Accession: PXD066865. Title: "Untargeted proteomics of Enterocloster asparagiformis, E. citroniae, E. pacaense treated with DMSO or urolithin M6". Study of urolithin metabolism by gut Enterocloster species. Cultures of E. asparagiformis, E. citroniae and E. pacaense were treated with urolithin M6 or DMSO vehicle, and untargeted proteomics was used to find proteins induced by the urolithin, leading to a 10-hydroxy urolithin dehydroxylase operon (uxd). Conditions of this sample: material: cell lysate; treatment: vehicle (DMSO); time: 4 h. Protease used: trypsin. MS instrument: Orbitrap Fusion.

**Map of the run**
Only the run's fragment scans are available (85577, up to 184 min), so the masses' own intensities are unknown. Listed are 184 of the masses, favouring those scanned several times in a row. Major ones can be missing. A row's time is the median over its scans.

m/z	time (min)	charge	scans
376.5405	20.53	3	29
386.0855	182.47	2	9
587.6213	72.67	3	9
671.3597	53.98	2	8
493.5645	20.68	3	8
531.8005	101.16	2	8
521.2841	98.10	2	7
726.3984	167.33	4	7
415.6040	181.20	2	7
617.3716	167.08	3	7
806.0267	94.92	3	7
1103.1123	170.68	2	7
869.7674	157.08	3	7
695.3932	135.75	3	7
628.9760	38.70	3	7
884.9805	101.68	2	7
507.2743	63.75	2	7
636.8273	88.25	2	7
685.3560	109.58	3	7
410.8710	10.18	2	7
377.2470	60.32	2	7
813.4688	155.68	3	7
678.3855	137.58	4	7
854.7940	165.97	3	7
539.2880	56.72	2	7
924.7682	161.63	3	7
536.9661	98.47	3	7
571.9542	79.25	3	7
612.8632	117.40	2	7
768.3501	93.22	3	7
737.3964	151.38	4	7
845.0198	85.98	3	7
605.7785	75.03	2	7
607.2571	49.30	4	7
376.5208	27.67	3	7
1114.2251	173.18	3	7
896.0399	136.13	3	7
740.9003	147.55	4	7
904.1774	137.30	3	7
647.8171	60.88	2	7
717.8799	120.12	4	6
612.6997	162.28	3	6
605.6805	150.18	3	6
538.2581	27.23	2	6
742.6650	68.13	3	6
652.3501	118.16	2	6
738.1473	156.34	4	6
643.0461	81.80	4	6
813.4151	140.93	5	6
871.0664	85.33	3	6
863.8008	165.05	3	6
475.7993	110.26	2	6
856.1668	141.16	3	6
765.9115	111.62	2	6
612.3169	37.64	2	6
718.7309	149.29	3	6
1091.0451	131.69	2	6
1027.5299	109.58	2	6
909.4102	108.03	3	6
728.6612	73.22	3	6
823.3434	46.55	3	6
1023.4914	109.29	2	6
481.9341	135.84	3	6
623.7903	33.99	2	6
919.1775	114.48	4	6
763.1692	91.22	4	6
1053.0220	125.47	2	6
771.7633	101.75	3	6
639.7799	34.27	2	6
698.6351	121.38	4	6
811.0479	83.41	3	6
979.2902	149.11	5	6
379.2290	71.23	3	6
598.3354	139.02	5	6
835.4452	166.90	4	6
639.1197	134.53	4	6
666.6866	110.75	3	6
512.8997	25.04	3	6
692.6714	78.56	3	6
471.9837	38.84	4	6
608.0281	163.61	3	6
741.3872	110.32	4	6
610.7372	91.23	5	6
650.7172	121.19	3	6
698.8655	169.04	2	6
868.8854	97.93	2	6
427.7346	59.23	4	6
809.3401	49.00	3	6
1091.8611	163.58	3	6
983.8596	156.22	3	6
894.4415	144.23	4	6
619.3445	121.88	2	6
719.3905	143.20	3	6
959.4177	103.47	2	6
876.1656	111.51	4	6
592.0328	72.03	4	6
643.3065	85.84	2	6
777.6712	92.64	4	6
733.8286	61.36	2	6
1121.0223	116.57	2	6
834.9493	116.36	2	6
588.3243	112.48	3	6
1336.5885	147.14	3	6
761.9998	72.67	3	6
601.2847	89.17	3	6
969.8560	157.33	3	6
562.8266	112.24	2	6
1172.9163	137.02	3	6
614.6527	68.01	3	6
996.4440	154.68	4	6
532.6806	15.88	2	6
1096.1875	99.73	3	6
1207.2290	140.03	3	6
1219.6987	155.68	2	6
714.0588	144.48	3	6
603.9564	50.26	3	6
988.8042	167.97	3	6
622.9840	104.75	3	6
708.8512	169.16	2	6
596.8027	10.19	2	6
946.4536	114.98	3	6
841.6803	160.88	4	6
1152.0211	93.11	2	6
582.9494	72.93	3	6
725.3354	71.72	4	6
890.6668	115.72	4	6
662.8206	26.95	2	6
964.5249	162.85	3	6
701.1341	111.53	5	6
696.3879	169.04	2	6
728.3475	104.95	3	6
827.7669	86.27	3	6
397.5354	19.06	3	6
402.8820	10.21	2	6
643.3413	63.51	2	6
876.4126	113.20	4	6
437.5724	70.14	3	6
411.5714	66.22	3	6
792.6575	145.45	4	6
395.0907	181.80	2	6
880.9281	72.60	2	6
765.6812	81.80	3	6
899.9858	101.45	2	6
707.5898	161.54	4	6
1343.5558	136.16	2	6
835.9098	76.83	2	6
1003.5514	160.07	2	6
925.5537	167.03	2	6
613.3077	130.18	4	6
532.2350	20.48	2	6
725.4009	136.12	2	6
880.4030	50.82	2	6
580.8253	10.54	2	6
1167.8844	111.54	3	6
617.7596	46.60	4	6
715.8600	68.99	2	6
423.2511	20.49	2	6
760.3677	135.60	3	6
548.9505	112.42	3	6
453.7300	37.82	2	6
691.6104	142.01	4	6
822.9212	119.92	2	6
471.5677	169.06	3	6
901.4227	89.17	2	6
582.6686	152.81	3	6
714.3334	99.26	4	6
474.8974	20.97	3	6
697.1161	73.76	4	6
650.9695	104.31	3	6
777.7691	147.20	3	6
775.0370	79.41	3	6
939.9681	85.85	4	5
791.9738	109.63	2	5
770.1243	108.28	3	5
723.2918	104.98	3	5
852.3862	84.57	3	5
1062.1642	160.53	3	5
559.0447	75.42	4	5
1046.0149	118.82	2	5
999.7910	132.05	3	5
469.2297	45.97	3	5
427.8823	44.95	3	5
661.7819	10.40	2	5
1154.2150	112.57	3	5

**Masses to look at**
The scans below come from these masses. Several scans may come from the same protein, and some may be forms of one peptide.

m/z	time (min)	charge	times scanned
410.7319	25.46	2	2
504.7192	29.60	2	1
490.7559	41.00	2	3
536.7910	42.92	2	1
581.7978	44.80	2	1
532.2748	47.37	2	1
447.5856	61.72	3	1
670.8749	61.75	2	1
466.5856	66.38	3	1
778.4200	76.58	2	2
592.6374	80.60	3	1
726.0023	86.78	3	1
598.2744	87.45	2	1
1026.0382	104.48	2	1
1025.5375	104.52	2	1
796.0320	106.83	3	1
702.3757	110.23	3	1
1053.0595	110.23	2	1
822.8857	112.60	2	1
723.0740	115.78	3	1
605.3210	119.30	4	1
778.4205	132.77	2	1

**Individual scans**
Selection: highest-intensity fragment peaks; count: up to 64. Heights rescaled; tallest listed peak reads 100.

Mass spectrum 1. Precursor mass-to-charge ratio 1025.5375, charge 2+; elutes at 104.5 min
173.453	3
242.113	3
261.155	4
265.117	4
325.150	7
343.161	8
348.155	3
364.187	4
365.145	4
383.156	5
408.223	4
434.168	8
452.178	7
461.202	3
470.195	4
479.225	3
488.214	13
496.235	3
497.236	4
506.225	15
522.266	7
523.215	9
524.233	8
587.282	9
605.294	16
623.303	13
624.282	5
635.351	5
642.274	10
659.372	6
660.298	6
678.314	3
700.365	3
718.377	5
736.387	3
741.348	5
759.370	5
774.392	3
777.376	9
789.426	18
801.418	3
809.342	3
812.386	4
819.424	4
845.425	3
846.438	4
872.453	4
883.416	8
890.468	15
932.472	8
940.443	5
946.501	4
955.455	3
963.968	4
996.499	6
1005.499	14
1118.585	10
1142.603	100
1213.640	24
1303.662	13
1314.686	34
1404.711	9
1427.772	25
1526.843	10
Marked peaks: {"b3-H2O": 242.113, "internal-TY": 265.117, "b4-H2O": 343.161, "internal-TYV": 364.187, "b5-H2O": 506.225, "b5": 524.233, "b6-H2O": 605.294, "b6": 623.303, "y6": 659.372, "b7-H2O": 718.377, "b7": 736.387, "y7": 774.392, "b8-H2O": 819.424, "b9-H2O": 890.468, "y9": 932.472, "y18²⁺": 946.501, "y11": 1142.603, "y12": 1213.640, "y13": 1314.686, "y14": 1427.772, "y15": 1526.843}
Suggested sequence: SATTYVITAPLSADQEAAIK
Assignment confidence: 99%
From: a variant or close relative of Phosphoribosylformylglycinamidine synthase (ABID13_000083, A0AA41K4U2, Enterocloster citroniae)

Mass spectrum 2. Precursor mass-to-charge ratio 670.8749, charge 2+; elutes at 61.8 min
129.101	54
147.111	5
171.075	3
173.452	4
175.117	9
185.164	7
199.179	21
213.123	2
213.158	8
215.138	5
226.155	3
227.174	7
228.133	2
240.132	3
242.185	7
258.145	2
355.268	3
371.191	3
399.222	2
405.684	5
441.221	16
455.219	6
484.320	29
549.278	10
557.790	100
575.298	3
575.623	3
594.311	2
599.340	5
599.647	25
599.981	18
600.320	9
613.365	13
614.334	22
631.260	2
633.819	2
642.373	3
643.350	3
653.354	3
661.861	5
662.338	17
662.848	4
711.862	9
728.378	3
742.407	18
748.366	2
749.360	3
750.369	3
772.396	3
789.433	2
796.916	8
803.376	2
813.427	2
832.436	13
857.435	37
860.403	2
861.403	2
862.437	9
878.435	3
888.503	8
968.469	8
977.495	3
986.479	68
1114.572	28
Marked peaks: {"y1": 175.117, "internal-VI-CO": 185.164, "a2": 199.179, "internal-VI": 213.158, "b2": 227.174, "internal-KE-H2O": 240.132, "internal-LK": 242.185, "internal-KE": 258.145, "b3": 355.268, "b4": 484.320, "y9-NH3²⁺": 549.278, "y9²⁺": 557.790, "b10-NH3²⁺": 575.298, "b5": 599.340, "y5": 613.365, "y10²⁺": 614.334, "precursor-H2O²⁺": 661.861, "b6": 728.378, "y6": 742.407, "b7": 857.435, "y8-H2O": 968.469, "y8": 986.479, "y9": 1114.572}
Suggested sequence: LLKEDEEPVIR
Assignment confidence: 99%
From: Phosphoribosylformylglycinamidine synthase (ABID13_000083, A0AA41K4U2, Enterocloster citroniae)

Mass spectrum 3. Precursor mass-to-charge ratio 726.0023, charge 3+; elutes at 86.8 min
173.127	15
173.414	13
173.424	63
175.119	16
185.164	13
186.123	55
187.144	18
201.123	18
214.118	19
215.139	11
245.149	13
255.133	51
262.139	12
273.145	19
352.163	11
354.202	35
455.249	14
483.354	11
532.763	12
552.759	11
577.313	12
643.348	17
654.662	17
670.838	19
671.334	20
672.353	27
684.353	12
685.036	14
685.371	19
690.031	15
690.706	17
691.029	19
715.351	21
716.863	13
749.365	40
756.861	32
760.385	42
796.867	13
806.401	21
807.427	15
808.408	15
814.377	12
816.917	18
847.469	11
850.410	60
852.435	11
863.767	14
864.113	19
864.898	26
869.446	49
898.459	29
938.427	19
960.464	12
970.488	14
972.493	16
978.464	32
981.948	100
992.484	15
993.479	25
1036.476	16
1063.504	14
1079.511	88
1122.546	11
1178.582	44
Marked peaks: {"y1": 175.119, "a2": 186.123, "b2": 214.118, "y10²⁺": 670.838, "y10²⁺ iso1": 671.334, "y12²⁺": 756.861, "y13²⁺": 814.377, "y14²⁺": 864.898, "y15²⁺": 938.427, "y16²⁺": 981.948}
Suggested sequence: NVSFTDGDYREPIENTYR
Assignment confidence: 90%
From: Phosphoribosylformylglycinamidine synthase (ABID13_000083, A0AA41K4U2, Enterocloster citroniae)

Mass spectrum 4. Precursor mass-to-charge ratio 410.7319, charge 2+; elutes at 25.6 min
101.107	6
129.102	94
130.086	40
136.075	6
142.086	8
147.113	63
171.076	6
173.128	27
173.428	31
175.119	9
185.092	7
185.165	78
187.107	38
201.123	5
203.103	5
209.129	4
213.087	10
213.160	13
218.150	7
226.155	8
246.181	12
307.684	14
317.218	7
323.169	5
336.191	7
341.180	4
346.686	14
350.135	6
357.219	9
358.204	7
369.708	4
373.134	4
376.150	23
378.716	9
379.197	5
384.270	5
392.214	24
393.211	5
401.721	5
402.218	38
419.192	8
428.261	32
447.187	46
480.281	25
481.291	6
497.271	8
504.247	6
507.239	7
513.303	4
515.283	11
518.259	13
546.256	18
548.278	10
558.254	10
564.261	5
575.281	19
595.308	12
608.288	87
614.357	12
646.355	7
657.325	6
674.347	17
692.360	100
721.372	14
Marked peaks: {"a1": 101.107, "y1-H2O": 129.102, "y1-NH3": 130.086, "imm. Y": 136.075, "y1": 147.113, "b2-NH3": 209.129, "b2": 226.155, "y2": 246.181, "y3": 317.218, "b3-H2O": 323.169, "b3": 341.180, "y6²⁺": 346.686, "internal-DYA": 350.135, "internal-PDY": 376.150, "precursor-NH3²⁺": 402.218, "internal-PDYA": 447.187, "y4": 480.281, "b4": 504.247, "internal-PDYAV": 546.256, "b5-NH3": 558.254, "b5": 575.281, "y5": 595.308, "a6": 646.355, "b6-NH3": 657.325, "b6": 674.347, "y6": 692.360}
Suggested sequence: KPDYAVK
Assignment confidence: 99%
From: Phosphoribosylformylglycinamidine synthase (ABID13_000083, A0AA41K4U2, Enterocloster citroniae)

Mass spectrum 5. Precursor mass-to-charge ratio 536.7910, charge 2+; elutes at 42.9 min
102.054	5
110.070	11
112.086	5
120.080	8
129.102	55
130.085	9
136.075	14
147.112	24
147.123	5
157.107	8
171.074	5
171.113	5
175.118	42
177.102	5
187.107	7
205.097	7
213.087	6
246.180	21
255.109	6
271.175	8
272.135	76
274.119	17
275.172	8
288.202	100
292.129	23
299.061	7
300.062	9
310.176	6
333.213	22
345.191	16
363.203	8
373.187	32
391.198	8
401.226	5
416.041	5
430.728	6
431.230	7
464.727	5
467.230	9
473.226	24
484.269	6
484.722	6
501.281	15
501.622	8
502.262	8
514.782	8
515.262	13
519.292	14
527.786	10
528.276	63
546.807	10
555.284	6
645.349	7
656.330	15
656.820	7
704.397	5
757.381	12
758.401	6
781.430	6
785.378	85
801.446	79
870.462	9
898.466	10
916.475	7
Marked peaks: {"imm. E": 102.054, "imm. R-NH3": 112.086, "y1-H2O": 157.107, "y1": 175.118, "internal-SV": 187.107, "internal-DP": 213.087, "b2-NH3": 255.109, "y2-NH3": 271.175, "b2": 272.135, "y2": 288.202, "y7²⁺": 401.226, "precursor-H2O²⁺": 527.786, "precursor-NH3²⁺": 528.276, "b5": 555.284, "b6": 656.330, "y6": 704.397, "a7": 757.381, "b7": 785.378, "y7": 801.446, "a8": 870.462, "b8": 898.466, "y8": 916.475}
Suggested sequence: RDPSVTEIR
Assignment confidence: 99%
From: Phosphoribosylformylglycinamidine synthase (ABID13_000083, A0AA41K4U2, Enterocloster citroniae)

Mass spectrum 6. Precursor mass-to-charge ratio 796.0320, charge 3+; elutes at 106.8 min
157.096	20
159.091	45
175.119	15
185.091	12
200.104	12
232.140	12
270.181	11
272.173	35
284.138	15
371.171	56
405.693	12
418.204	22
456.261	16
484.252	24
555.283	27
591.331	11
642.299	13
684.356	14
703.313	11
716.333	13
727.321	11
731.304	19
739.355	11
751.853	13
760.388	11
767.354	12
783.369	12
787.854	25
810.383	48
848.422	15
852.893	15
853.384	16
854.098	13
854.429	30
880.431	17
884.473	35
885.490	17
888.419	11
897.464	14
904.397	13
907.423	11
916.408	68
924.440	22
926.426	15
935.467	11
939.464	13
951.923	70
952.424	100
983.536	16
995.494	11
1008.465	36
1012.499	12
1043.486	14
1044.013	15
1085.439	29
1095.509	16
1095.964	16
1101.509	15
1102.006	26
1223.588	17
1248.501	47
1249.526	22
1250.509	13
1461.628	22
Marked peaks: {"a2": 157.096, "imm. W": 159.091, "y1": 175.119, "b2": 185.091, "internal-AGA": 200.104, "y2": 232.140, "internal-PW": 284.138, "b3": 371.171, "y8²⁺": 405.693, "y4": 418.204, "a4": 456.261, "b4": 484.252, "b5": 555.283, "y6": 642.299, "y14²⁺": 731.304, "y15²⁺": 787.854, "y8": 810.383, "y18²⁺": 916.408, "y9": 924.440, "y19²⁺": 951.923, "y19²⁺ iso1": 952.424, "y20²⁺": 1008.465, "y10": 1085.439, "y21²⁺": 1101.509, "y21²⁺ iso1": 1102.006, "y11": 1248.501, "y14": 1461.628}
Suggested sequence: SPWLAGAELGGVYC[+58.0055]NPASHGEGR
Assignment confidence: 90%
From: a variant or close relative of Phosphoribosylformylglycinamidine synthase (ABID13_000083, A0AA41K4U2, Enterocloster citroniae)

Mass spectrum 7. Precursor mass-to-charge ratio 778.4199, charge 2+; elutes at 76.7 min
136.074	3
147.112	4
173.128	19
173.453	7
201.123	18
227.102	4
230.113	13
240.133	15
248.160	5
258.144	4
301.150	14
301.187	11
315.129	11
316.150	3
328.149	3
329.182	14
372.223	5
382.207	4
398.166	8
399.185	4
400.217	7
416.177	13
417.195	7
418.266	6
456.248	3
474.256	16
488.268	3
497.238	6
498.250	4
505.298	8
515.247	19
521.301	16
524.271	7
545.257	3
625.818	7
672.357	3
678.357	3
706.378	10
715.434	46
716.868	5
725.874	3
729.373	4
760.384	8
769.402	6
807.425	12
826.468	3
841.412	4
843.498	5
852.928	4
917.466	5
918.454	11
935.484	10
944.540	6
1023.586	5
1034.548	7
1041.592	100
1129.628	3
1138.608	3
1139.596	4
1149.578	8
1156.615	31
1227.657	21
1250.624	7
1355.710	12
Marked peaks: {"y1": 147.112, "a2": 173.128, "b2": 201.123, "internal-TQ": 230.113, "b3-H2O": 240.133, "b3": 258.144, "internal-TGAA": 301.150, "a4": 301.187, "internal-GAAD": 315.129, "b4": 329.182, "a5": 372.223, "b5-H2O": 382.207, "b5": 400.217, "y4": 418.266, "internal-PLSGT": 456.248, "y5-NH3": 488.268, "b6-H2O": 497.238, "y5": 505.298, "b6": 515.247, "y10²⁺": 521.301, "y14²⁺": 678.357, "y7": 715.434, "y8-NH3": 826.468, "b9": 841.412, "y8": 843.498, "y9": 944.540, "y10-H2O": 1023.586, "y10": 1041.592, "y11-H2O": 1138.608, "y11-NH3": 1139.596, "y11": 1156.615, "y12": 1227.657, "y14": 1355.710}
Suggested sequence: VTGAADPTQPLSGTLK
Assignment confidence: 99%
From: a variant or close relative of Phosphoribosylformylglycinamidine synthase (ABID13_000083, A0AA41K4U2, Enterocloster citroniae)

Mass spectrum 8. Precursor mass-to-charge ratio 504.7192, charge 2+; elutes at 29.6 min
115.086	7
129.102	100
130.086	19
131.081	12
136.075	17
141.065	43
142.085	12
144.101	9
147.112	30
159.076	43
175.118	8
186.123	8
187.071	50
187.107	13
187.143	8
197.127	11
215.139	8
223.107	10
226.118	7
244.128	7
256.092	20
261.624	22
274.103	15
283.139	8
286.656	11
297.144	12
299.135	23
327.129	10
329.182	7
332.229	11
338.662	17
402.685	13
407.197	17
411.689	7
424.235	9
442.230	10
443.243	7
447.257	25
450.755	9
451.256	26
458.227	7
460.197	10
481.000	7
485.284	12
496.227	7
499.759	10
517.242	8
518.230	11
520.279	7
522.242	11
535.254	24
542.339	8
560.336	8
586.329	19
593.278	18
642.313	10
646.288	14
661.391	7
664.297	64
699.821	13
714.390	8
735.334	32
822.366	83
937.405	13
Marked peaks: {"y1-H2O": 129.102, "y1-NH3": 130.086, "y1": 147.112, "a2": 159.076, "b2": 187.071, "b3-H2O": 256.092, "b3": 274.103, "b4-H2O": 327.129, "y7-H2O²⁺": 402.685, "y3": 407.197, "y7²⁺": 411.689, "y8-H2O²⁺": 460.197, "y4-H2O": 517.242, "y4-NH3": 518.230, "y4": 535.254, "y5-H2O": 646.288, "y5": 664.297, "y6": 735.334, "y7": 822.366}
Suggested sequence: ADSAEQC[+58.0055]VK
Assignment confidence: 90%
From: Phosphoribosylformylglycinamidine synthase (ABID13_000083, A0AA41K4U2, Enterocloster citroniae)

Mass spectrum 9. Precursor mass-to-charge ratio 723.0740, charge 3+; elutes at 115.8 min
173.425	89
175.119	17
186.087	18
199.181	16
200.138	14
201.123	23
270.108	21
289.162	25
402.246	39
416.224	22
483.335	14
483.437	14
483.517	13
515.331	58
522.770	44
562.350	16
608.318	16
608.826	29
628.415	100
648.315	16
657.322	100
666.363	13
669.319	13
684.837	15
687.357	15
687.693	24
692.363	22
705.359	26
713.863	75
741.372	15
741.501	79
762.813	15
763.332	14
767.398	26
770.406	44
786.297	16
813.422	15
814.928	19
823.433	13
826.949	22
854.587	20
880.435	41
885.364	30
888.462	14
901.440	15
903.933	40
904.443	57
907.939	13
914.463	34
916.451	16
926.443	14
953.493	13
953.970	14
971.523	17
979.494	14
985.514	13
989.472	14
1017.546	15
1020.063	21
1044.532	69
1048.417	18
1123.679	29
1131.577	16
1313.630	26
Marked peaks: {"y1": 175.119, "internal-DPG": 270.108, "y3": 289.162, "y4": 402.246, "y5": 515.331, "b9²⁺": 522.770, "y11²⁺": 562.350, "y6": 628.415, "b12-H2O²⁺": 648.315, "b12²⁺": 657.322, "b13²⁺": 713.863, "y7": 741.501, "b14²⁺": 770.406, "b15²⁺": 826.949, "y8": 854.587, "y19²⁺": 1020.063, "b9": 1044.532, "y11": 1123.679, "b12": 1313.630}
Suggested sequence: KDVIRETSDPGDIIILLGGR
Assignment confidence: 90%
From: a variant or close relative of Phosphoribosylformylglycinamidine synthase (ABID13_000083, A0AA41K4U2, Enterocloster citroniae)

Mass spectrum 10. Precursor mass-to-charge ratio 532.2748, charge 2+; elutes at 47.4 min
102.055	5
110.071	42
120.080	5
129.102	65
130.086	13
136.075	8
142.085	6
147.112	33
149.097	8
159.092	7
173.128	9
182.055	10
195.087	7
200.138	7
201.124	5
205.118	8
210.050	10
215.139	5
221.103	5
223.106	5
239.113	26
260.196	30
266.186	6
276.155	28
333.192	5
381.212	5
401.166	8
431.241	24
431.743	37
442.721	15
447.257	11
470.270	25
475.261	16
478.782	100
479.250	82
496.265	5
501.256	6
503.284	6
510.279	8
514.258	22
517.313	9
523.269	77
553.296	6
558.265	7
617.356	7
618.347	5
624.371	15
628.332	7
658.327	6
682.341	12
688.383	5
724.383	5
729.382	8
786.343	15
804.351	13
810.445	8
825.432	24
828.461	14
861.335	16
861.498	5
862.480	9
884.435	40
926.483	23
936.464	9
Marked peaks: {"imm. E": 102.055, "imm. H": 110.071, "imm. F": 120.080, "y1-H2O": 129.102, "y1-NH3": 130.086, "y1": 147.112, "b2-H2O": 221.103, "b2": 239.113, "y2": 260.196, "precursor-H2O²⁺": 523.269, "y6": 724.383, "b7-H2O": 786.343, "b7": 804.351, "y7": 825.432, "y8": 926.483}
Suggested sequence: HTTFSTELK
Assignment confidence: 99%
From: Phosphoribosylformylglycinamidine synthase (ABID13_000083, A0AA41K4U2, Enterocloster citroniae)

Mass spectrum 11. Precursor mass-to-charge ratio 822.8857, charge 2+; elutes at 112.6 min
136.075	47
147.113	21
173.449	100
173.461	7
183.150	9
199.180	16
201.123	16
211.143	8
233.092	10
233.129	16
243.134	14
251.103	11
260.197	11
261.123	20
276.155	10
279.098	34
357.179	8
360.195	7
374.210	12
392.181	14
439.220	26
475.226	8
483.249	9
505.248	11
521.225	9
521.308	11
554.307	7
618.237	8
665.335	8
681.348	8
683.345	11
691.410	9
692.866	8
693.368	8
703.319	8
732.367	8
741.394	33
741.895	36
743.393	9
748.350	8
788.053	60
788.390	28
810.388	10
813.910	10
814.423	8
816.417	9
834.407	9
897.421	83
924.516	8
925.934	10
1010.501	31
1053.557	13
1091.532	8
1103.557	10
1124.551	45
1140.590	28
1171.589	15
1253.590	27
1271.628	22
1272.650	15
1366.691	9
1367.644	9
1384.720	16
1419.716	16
Marked peaks: {"imm. Y": 136.075, "y1": 147.113, "a2": 251.103, "y2": 276.155, "b2": 279.098, "internal-IEN": 357.179, "b3": 392.181, "y3": 439.220, "b4": 521.225, "b5-NH3": 618.237, "y5": 681.348, "b6": 748.350, "y6": 810.388, "y7": 897.421, "y8": 1010.501, "y9": 1124.551, "y10": 1253.590, "y11": 1366.691}
Suggested sequence: YDIENLSEEIYEK
Assignment confidence: 99%
From: Phosphoribosylformylglycinamidine synthase (ABID13_000083, A0AA41K4U2, Enterocloster citroniae)
Likely interfering peptide: YPLMSEIKEMYLK (2+), giving y2 260.197, b2 261.123, b3 374.210, b4 505.248, y5 683.345, b7 834.407, y7 924.516, y9 1140.590, y11 1384.720

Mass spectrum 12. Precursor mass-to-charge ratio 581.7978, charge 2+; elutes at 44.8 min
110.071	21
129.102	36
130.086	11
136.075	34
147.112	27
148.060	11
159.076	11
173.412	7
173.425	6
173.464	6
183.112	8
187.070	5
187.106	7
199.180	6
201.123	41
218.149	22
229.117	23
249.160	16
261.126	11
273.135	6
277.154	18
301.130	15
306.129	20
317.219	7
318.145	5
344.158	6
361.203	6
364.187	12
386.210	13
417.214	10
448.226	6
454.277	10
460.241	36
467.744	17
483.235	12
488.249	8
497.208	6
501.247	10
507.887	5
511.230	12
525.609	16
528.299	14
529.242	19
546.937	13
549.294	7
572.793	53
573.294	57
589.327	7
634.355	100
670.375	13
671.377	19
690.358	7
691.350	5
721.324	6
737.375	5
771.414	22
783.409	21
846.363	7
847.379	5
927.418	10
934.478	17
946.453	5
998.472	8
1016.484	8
Marked peaks: {"imm. H": 110.071, "y1-H2O": 129.102, "y1-NH3": 130.086, "imm. Y": 136.075, "y1": 147.112, "a2": 201.123, "y2": 218.149, "b2": 229.117, "internal-YH-CO": 273.135, "internal-YH": 301.130, "y3": 317.219, "internal-PGY": 318.145, "a3": 364.187, "y7²⁺": 386.210, "internal-PGYV": 417.214, "y8²⁺": 467.744, "internal-PGYVA": 488.249, "a4": 501.247, "b4-H2O": 511.230, "b4": 529.242, "precursor-H2O²⁺": 572.793, "precursor-NH3²⁺": 573.294, "y6": 634.355, "y7": 771.414, "b7": 846.363, "y8": 934.478, "b9-H2O": 998.472, "b9": 1016.484}
Suggested sequence: EVYHPGYVAK
Assignment confidence: 99%
From: a variant or close relative of Phosphoribosylformylglycinamidine synthase (ABID13_000083, A0AA41K4U2, Enterocloster citroniae)

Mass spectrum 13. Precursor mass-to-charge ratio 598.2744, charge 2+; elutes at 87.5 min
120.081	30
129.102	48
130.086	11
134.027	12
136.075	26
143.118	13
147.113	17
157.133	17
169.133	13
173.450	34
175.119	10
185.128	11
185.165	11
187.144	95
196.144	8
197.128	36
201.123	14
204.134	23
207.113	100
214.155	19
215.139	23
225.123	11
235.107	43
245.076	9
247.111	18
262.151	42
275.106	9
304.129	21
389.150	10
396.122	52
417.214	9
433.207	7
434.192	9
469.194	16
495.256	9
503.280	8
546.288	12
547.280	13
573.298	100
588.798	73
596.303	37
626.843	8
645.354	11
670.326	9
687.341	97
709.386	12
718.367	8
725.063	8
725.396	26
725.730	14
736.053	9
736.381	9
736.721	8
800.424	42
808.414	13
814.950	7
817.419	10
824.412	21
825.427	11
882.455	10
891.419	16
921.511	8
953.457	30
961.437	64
Marked peaks: {"imm. F": 120.081, "y1": 175.119, "a2": 207.113, "b2": 235.107, "y2": 262.151, "internal-C[+58.0055]IN": 389.150, "b3": 396.122, "y5": 573.298, "y6": 687.341, "y7": 800.424, "y8": 961.437}
Suggested sequence: SFC[+58.0055]INPVDSR
Assignment confidence: 90%
From: Phosphoribosylformylglycinamidine synthase (ABID13_000083, A0AA41K4U2, Enterocloster citroniae)
Likely interfering peptide: QLEDITNSFK (2+), giving y1 147.113, y4 495.256, y5 596.303, y6 709.386, y7 824.412, y8 953.457

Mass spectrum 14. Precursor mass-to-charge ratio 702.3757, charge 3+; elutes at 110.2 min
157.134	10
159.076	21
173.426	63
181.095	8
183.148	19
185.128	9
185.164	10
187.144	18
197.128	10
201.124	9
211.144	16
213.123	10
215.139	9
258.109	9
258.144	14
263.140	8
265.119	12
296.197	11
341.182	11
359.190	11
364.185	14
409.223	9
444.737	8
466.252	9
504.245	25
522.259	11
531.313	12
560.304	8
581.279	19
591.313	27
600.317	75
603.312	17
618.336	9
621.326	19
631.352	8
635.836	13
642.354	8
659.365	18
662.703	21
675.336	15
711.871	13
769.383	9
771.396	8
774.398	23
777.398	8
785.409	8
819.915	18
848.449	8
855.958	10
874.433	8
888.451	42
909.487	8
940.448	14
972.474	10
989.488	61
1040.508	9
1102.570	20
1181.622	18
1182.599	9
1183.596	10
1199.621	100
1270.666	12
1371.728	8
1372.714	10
Marked peaks: {"internal-AI-CO": 157.134, "b2": 159.076, "internal-PL-CO": 183.148, "internal-AI": 185.128, "internal-IT-CO": 187.144, "internal-IT-H2O": 197.128, "internal-VT": 201.124, "internal-PL": 211.144, "internal-IT": 215.139, "internal-QE": 258.109, "b3": 258.144, "internal-YV": 263.140, "internal-TY": 265.119, "b4-H2O": 341.182, "b4": 359.190, "internal-VTY": 364.185, "b5-H2O": 504.245, "b5": 522.259, "y5": 531.313, "y11-H2O²⁺": 591.313, "y11²⁺": 600.317, "b6-H2O": 603.312, "b6": 621.326, "y12²⁺": 635.836, "y6-NH3": 642.354, "y6": 659.365, "y7": 774.398, "y8": 888.451, "y9-NH3": 972.474, "y9": 989.488, "y10": 1102.570, "y11-H2O": 1181.622, "y11-NH3": 1182.599, "y11-NH3 iso1": 1183.596, "y11": 1199.621, "y12": 1270.666, "y13": 1371.728}
Suggested sequence: SAVTYVITAPLTNDQEAAIK
Assignment confidence: 99%
From: Phosphoribosylformylglycinamidine synthase (ABID13_000083, A0AA41K4U2, Enterocloster citroniae)

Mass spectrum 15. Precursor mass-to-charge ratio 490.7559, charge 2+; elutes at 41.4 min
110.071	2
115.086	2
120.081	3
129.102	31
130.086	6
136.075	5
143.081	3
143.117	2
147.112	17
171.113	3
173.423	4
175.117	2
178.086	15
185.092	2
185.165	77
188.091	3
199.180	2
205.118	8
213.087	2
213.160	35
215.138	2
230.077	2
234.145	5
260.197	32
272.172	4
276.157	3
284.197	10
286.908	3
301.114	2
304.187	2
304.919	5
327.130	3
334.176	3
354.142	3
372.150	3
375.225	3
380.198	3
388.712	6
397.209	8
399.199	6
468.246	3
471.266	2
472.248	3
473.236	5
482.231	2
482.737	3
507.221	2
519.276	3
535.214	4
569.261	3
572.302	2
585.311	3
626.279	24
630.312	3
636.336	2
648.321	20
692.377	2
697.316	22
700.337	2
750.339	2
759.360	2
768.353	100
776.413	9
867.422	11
Marked peaks: {"internal-AA-CO": 115.086, "y1-H2O": 129.102, "y1-NH3": 130.086, "imm. Y": 136.075, "internal-AA": 143.081, "internal-VA-CO": 143.117, "y1": 147.112, "internal-VA": 171.113, "a2": 185.165, "b2": 213.160, "internal-GGD": 230.077, "y2": 234.145, "b3": 284.197, "internal-AGGD": 301.114, "y3": 397.209, "y5": 569.261, "y6": 626.279, "y7": 697.316, "y8-H2O": 750.339, "y8": 768.353, "y9": 867.422}
Suggested sequence: IVAAGGDYSK
Assignment confidence: 99%
From: a variant or close relative of Phosphoribosylformylglycinamidine synthase (ABID13_000083, A0AA41K4U2, Enterocloster citroniae)

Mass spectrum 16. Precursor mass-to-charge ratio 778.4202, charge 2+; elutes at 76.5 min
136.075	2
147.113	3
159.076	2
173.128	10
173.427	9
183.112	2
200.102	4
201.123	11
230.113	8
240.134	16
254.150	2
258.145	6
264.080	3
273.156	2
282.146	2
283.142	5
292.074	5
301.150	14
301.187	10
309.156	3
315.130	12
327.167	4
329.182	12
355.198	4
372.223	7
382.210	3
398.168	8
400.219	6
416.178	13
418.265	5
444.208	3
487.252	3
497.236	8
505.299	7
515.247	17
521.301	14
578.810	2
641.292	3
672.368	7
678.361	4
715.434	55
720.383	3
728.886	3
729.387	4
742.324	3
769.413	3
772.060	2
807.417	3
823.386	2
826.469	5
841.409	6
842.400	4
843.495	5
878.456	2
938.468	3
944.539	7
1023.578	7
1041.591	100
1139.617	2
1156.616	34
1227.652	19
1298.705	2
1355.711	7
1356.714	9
The same precursor as scan 7 and at about the same time. The peaks in common include scan 7's y8, y9, y10, y10²⁺, y11, y12, y14 and y14²⁺.
Marked peaks: {"y1": 147.113, "internal-TG": 159.076, "a2": 173.128, "b2-H2O": 183.112, "internal-GAA": 200.102, "b2": 201.123, "internal-TQ": 230.113, "b3-H2O": 240.134, "b3": 258.145, "internal-TGAA": 301.150, "a4": 301.187, "internal-PTQ-H2O": 309.156, "internal-GAAD": 315.130, "internal-PTQ": 327.167, "b4": 329.182, "internal-PLSG": 355.198, "a5": 372.223, "b5-H2O": 382.210, "b5": 400.219, "y4": 418.265, "a6": 487.252, "b6-H2O": 497.236, "y5": 505.299, "b6": 515.247, "y10²⁺": 521.301, "y11²⁺": 578.810, "y14²⁺": 678.361, "y7": 715.434, "y15²⁺": 728.886, "y15²⁺ iso1": 729.387, "precursor-H2O²⁺": 769.413, "b9-H2O": 823.386, "y8-NH3": 826.469, "b9": 841.409, "y8": 843.495, "b10": 938.468, "y9": 944.539, "y10-H2O": 1023.578, "y10": 1041.591, "y11": 1156.616, "y12": 1227.652, "y13": 1298.705, "y14": 1355.711, "y14 iso1": 1356.714}
Suggested sequence: VTGAADPTQPLSGTLK
Assignment confidence: 99%
From: a variant or close relative of Phosphoribosylformylglycinamidine synthase (ABID13_000083, A0AA41K4U2, Enterocloster citroniae)

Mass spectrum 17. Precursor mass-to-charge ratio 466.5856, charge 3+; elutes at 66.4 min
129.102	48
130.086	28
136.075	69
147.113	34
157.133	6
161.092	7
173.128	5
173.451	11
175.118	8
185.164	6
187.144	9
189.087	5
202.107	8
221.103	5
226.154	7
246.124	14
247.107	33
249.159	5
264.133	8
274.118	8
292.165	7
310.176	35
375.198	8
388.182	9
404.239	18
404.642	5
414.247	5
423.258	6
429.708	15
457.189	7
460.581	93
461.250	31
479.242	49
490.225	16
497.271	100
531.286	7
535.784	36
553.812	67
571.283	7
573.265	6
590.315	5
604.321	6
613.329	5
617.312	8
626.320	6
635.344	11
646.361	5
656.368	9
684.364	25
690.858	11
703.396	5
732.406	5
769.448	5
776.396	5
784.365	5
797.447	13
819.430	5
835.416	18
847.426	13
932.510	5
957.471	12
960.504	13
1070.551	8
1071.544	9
Marked peaks: {"y1-H2O": 129.102, "y1-NH3": 130.086, "imm. Y": 136.075, "y1": 147.113, "a2": 264.133, "b2-H2O": 274.118, "y2-H2O": 292.165, "y2": 310.176, "b3-NH3": 388.182, "y6²⁺": 404.239, "y3": 423.258, "b7-H2O²⁺": 429.708, "precursor-H2O³⁺": 460.581, "b8-H2O²⁺": 479.242, "y8²⁺": 497.271, "b9-H2O²⁺": 535.784, "y9²⁺": 553.812, "b5-H2O": 573.265, "b10-H2O²⁺": 617.312, "b10²⁺": 626.320, "y10²⁺": 635.344, "b8-H2O": 957.471, "b9-H2O": 1070.551, "b9-NH3": 1071.544}
Suggested sequence: QYLADREVIYK
Assignment confidence: 98%
From: Phosphoribosylformylglycinamidine synthase (ABID13_000083, A0AA41K4U2, Enterocloster citroniae)

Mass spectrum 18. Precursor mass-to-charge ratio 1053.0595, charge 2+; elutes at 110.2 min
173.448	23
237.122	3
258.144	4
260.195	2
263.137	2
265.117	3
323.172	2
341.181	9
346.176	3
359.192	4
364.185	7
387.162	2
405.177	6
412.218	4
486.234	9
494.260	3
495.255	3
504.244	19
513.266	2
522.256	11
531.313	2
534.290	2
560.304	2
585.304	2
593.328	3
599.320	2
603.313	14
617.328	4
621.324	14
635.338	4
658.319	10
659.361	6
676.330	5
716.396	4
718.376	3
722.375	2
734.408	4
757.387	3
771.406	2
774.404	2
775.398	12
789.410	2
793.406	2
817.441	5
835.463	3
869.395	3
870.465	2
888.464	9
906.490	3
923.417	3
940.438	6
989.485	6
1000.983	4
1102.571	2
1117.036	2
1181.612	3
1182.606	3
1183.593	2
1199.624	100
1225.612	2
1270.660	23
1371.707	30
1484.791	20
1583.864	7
The same neutral mass as scan 14, at another charge and at about the same time. Recurring here: that scan's y5, y6, y7, y9, y10, y11, y12 and y13.
Marked peaks: {"internal-TY-CO": 237.122, "b3": 258.144, "y2": 260.195, "internal-YV": 263.137, "internal-TY": 265.117, "b4-H2O": 341.181, "internal-VTY-H2O": 346.176, "b4": 359.192, "internal-VTY": 364.185, "a5": 494.260, "b5-H2O": 504.244, "b5": 522.256, "y5": 531.313, "a6": 593.328, "b6-H2O": 603.313, "b6": 621.324, "y6": 659.361, "b7-H2O": 716.396, "b7": 734.408, "y7": 774.404, "b8-H2O": 817.441, "b8": 835.463, "b9": 906.490, "y9": 989.485, "y10": 1102.571, "y11-H2O": 1181.612, "y11-NH3": 1182.606, "y11": 1199.624, "y12": 1270.660, "y13": 1371.707, "y14": 1484.791, "y15": 1583.864}
Suggested sequence: SAVTYVITAPLTNDQEAAIK
Assignment confidence: 99%
From: Phosphoribosylformylglycinamidine synthase (ABID13_000083, A0AA41K4U2, Enterocloster citroniae)

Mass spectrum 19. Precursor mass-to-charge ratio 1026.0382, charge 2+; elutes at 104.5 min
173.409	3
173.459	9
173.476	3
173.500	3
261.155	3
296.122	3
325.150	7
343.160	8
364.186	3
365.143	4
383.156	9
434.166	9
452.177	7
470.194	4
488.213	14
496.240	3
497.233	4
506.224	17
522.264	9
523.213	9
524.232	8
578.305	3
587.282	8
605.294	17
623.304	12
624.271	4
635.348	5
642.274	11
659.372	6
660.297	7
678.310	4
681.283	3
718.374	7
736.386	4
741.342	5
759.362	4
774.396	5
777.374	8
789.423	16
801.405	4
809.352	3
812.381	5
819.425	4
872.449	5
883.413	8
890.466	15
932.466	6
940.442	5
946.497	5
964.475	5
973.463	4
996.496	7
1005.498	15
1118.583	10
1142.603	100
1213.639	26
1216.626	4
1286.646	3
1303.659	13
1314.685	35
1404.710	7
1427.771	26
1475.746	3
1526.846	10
Marked peaks: {"b4-H2O": 343.160, "internal-TYV": 364.186, "a5": 496.240, "b5-H2O": 506.224, "b5": 524.232, "b6-H2O": 605.294, "b6": 623.304, "y6": 659.372, "b7-H2O": 718.374, "b7": 736.386, "y7": 774.396, "b8-H2O": 819.425, "b9-H2O": 890.466, "y9": 932.466, "y18²⁺": 946.497, "y11": 1142.603, "y12": 1213.639, "y13": 1314.685, "y14": 1427.771, "y15": 1526.846}
Suggested sequence: SATTYVITAPLSADQEAAIK as its M+1 isotope
Assignment confidence: 90%
From: a variant or close relative of Phosphoribosylformylglycinamidine synthase (ABID13_000083, A0AA41K4U2, Enterocloster citroniae)

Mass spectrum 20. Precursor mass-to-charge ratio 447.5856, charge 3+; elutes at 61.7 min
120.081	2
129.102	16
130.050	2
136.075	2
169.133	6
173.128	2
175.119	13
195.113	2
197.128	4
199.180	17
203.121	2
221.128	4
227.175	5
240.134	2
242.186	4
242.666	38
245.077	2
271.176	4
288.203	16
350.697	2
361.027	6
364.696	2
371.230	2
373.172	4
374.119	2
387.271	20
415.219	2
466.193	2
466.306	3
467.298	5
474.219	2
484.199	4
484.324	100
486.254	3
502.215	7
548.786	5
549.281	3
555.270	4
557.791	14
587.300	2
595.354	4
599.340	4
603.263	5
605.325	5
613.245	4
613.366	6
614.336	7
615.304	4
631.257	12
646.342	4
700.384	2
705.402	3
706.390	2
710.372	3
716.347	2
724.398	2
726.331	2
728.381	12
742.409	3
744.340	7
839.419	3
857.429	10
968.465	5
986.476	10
Same neutral mass as scan 2, in a different charge state and at about the same time. Recurring here: scan 2's b6, b7, y1, y5, y6, y8, y9²⁺ and y10²⁺.
Marked peaks: {"b3-H2O²⁺": 169.133, "y1": 175.119, "internal-PV": 197.128, "a2": 199.180, "b2": 227.175, "internal-LK": 242.186, "y4²⁺": 242.666, "internal-ED": 245.077, "y2-NH3": 271.176, "y2": 288.203, "b6²⁺": 364.696, "internal-LKE": 371.230, "internal-KED": 373.172, "internal-EDE": 374.119, "y3": 387.271, "b4-H2O": 466.306, "y4-NH3": 467.298, "y4": 484.324, "internal-LKED": 486.254, "internal-KEDE": 502.215, "y9-H2O²⁺": 548.786, "y9-NH3²⁺": 549.281, "y9²⁺": 557.791, "y5-H2O": 595.354, "b5": 599.340, "y10-H2O²⁺": 605.325, "y5": 613.366, "y10²⁺": 614.336, "a6": 700.384, "b6-H2O": 710.372, "y6-H2O": 724.398, "b6": 728.381, "y6": 742.409, "b7-H2O": 839.419, "b7": 857.429, "y8-H2O": 968.465, "y8": 986.476}
Suggested sequence: LLKEDEEPVIR
Assignment confidence: 99%
From: Phosphoribosylformylglycinamidine synthase (ABID13_000083, A0AA41K4U2, Enterocloster citroniae)

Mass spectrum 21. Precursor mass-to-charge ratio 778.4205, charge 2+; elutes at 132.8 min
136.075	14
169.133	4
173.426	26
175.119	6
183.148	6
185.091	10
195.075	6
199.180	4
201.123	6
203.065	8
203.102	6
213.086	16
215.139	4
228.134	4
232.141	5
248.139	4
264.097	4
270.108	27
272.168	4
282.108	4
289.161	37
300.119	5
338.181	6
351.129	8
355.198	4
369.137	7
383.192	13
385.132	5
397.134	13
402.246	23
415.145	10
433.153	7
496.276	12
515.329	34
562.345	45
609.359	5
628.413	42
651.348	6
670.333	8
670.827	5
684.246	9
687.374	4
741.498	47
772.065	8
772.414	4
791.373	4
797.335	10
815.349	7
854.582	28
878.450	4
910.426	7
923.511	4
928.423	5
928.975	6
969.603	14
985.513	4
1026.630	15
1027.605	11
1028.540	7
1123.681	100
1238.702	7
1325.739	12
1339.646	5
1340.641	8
Relative to scan 9, the neutral mass is about 611.37 Da lighter. Shared peaks include that scan's y3, y4, y5, y6, y7, y8, y11 and y11²⁺. Moved by the same mass: that scan's b9 to 433.153 (b4 here).
Marked peaks: {"y1": 175.119, "internal-SD": 203.065, "a2": 203.102, "b2-H2O": 213.086, "internal-LGG": 228.134, "y2": 232.141, "internal-DPG": 270.108, "y3": 289.161, "b3-H2O": 300.119, "internal-PGDI": 383.192, "internal-DPGD": 385.132, "y4": 402.246, "b4-H2O": 415.145, "b4": 433.153, "internal-PGDII": 496.276, "y5": 515.329, "y11²⁺": 562.345, "internal-PGDIII": 609.359, "y6": 628.413, "b7-H2O": 684.246, "y7": 741.498, "b8-H2O": 797.335, "b8": 815.349, "y8": 854.582, "b9": 928.423, "y9": 969.603, "y10": 1026.630, "y11": 1123.681, "y12": 1238.702, "y13": 1325.739}
Suggested sequence: ETSDPGDIIILLGGR
Assignment confidence: 99%
From: a variant or close relative of Phosphoribosylformylglycinamidine synthase (ABID13_000083, A0AA41K4U2, Enterocloster citroniae)

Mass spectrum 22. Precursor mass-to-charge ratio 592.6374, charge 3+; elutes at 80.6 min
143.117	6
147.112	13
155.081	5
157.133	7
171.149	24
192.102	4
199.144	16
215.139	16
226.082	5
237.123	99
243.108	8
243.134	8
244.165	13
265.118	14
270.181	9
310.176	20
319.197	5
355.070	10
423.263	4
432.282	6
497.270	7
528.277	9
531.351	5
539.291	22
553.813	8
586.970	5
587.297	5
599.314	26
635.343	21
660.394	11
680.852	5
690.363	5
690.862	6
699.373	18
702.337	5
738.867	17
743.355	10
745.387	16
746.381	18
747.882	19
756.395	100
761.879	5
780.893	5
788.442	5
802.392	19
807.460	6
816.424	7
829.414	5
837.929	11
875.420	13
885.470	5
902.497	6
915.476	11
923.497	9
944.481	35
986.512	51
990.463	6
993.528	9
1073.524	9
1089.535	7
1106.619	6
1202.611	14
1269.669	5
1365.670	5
Against scan 17, the neutral mass is about 378.16 Da heavier. The peaks in common include that scan's y1, y2, y3, y8²⁺, y9²⁺ and y10²⁺.
Marked peaks: {"y1": 147.112, "a2": 237.123, "internal-NQ": 243.108, "b2": 265.118, "y2": 310.176, "y3": 423.263, "y8²⁺": 497.270, "y9²⁺": 553.813, "y10²⁺": 635.343, "y11-H2O²⁺": 690.363, "y11-NH3²⁺": 690.862, "y11²⁺": 699.373, "y12-NH3²⁺": 747.882, "y12²⁺": 756.395, "y13-NH3²⁺": 829.414, "y13²⁺": 837.929, "y8": 993.528, "y9": 1106.619}
Suggested sequence: TYNQYLADREVIYK
Assignment confidence: 99%
From: a variant or close relative of Phosphoribosylformylglycinamidine synthase (ABID13_000083, A0AA41K4U2, Enterocloster citroniae)

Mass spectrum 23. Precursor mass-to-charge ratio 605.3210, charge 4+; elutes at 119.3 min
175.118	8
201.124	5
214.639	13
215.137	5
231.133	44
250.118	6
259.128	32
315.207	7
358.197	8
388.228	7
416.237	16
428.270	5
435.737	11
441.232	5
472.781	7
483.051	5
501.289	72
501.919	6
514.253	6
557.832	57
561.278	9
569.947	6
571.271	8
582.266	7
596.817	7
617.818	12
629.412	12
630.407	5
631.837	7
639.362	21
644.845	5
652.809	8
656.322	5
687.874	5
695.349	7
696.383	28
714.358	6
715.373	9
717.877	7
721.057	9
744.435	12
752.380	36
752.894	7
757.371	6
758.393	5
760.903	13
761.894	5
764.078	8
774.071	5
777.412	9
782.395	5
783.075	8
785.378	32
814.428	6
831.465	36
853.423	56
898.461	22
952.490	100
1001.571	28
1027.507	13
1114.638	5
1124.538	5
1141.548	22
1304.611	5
Marked peaks: {"y1": 175.118, "internal-IS": 201.124, "y5²⁺": 315.207, "y3": 388.228, "y7²⁺": 416.237, "y8²⁺": 472.781, "y9²⁺": 501.289, "b9²⁺": 514.253, "y10²⁺": 557.832, "b10²⁺": 571.271, "y5": 629.412, "y11²⁺": 639.362, "b11²⁺": 652.809, "y12-NH3²⁺": 687.874, "y12²⁺": 696.383, "y18³⁺": 721.057, "y6": 744.435, "y13²⁺": 760.903, "y19³⁺": 764.078, "y20³⁺": 783.075, "b7": 785.378, "y7": 831.465, "b8": 898.461, "y9": 1001.571, "b9": 1027.507, "b10": 1141.548, "b11": 1304.611}
Suggested sequence: AGELREELENYLGISDLKNVR
Assignment confidence: 99%
From: Phosphoribosylformylglycinamidine synthase (ABID13_000083, A0AA41K4U2, Enterocloster citroniae)

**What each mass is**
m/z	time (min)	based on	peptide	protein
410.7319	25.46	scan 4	KPDYAVK	Phosphoribosylformylglycinamidine synthase (A0AA41K4U2)
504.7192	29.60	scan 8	ADSAEQC[+58.0055]VK	Phosphoribosylformylglycinamidine synthase (A0AA41K4U2)
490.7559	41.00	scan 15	IVAAGGDYSK	a variant or close relative of Phosphoribosylformylglycinamidine synthase (A0AA41K4U2)
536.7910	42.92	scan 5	RDPSVTEIR	Phosphoribosylformylglycinamidine synthase (A0AA41K4U2)
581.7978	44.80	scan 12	EVYHPGYVAK	a variant or close relative of Phosphoribosylformylglycinamidine synthase (A0AA41K4U2)
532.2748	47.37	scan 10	HTTFSTELK	Phosphoribosylformylglycinamidine synthase (A0AA41K4U2)
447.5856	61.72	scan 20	LLKEDEEPVIR	Phosphoribosylformylglycinamidine synthase (A0AA41K4U2)
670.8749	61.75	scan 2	LLKEDEEPVIR	Phosphoribosylformylglycinamidine synthase (A0AA41K4U2)
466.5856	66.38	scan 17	QYLADREVIYK	Phosphoribosylformylglycinamidine synthase (A0AA41K4U2)
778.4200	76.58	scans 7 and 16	VTGAADPTQPLSGTLK	a variant or close relative of Phosphoribosylformylglycinamidine synthase (A0AA41K4U2)
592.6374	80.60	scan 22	TYNQYLADREVIYK	a variant or close relative of Phosphoribosylformylglycinamidine synthase (A0AA41K4U2)
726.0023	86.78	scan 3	NVSFTDGDYREPIENTYR	Phosphoribosylformylglycinamidine synthase (A0AA41K4U2)
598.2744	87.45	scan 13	SFC[+58.0055]INPVDSR	Phosphoribosylformylglycinamidine synthase (A0AA41K4U2)
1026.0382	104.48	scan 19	SATTYVITAPLSADQEAAIK as its M+1 isotope	a variant or close relative of Phosphoribosylformylglycinamidine synthase (A0AA41K4U2)
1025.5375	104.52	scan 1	SATTYVITAPLSADQEAAIK	a variant or close relative of Phosphoribosylformylglycinamidine synthase (A0AA41K4U2)
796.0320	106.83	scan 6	SPWLAGAELGGVYC[+58.0055]NPASHGEGR	a variant or close relative of Phosphoribosylformylglycinamidine synthase (A0AA41K4U2)
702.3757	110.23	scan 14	SAVTYVITAPLTNDQEAAIK	Phosphoribosylformylglycinamidine synthase (A0AA41K4U2)
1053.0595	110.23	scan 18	SAVTYVITAPLTNDQEAAIK	Phosphoribosylformylglycinamidine synthase (A0AA41K4U2)
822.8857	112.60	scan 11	YDIENLSEEIYEK	Phosphoribosylformylglycinamidine synthase (A0AA41K4U2)
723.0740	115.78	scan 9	KDVIRETSDPGDIIILLGGR	a variant or close relative of Phosphoribosylformylglycinamidine synthase (A0AA41K4U2)
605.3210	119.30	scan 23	AGELREELENYLGISDLKNVR	Phosphoribosylformylglycinamidine synthase (A0AA41K4U2)
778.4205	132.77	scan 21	ETSDPGDIIILLGGR	a variant or close relative of Phosphoribosylformylglycinamidine synthase (A0AA41K4U2)

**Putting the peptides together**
- Scans 1, 2, 3, 4, 5, 6, 7, 8, 9, 10, 11, 12, 13, 14, 15, 16, 17, 18, 19, 20, 21, 22 and 23: 19 peptides of Phosphoribosylformylglycinamidine synthase (ABID13_000083, A0AA41K4U2, Enterocloster citroniae) or of its close relatives.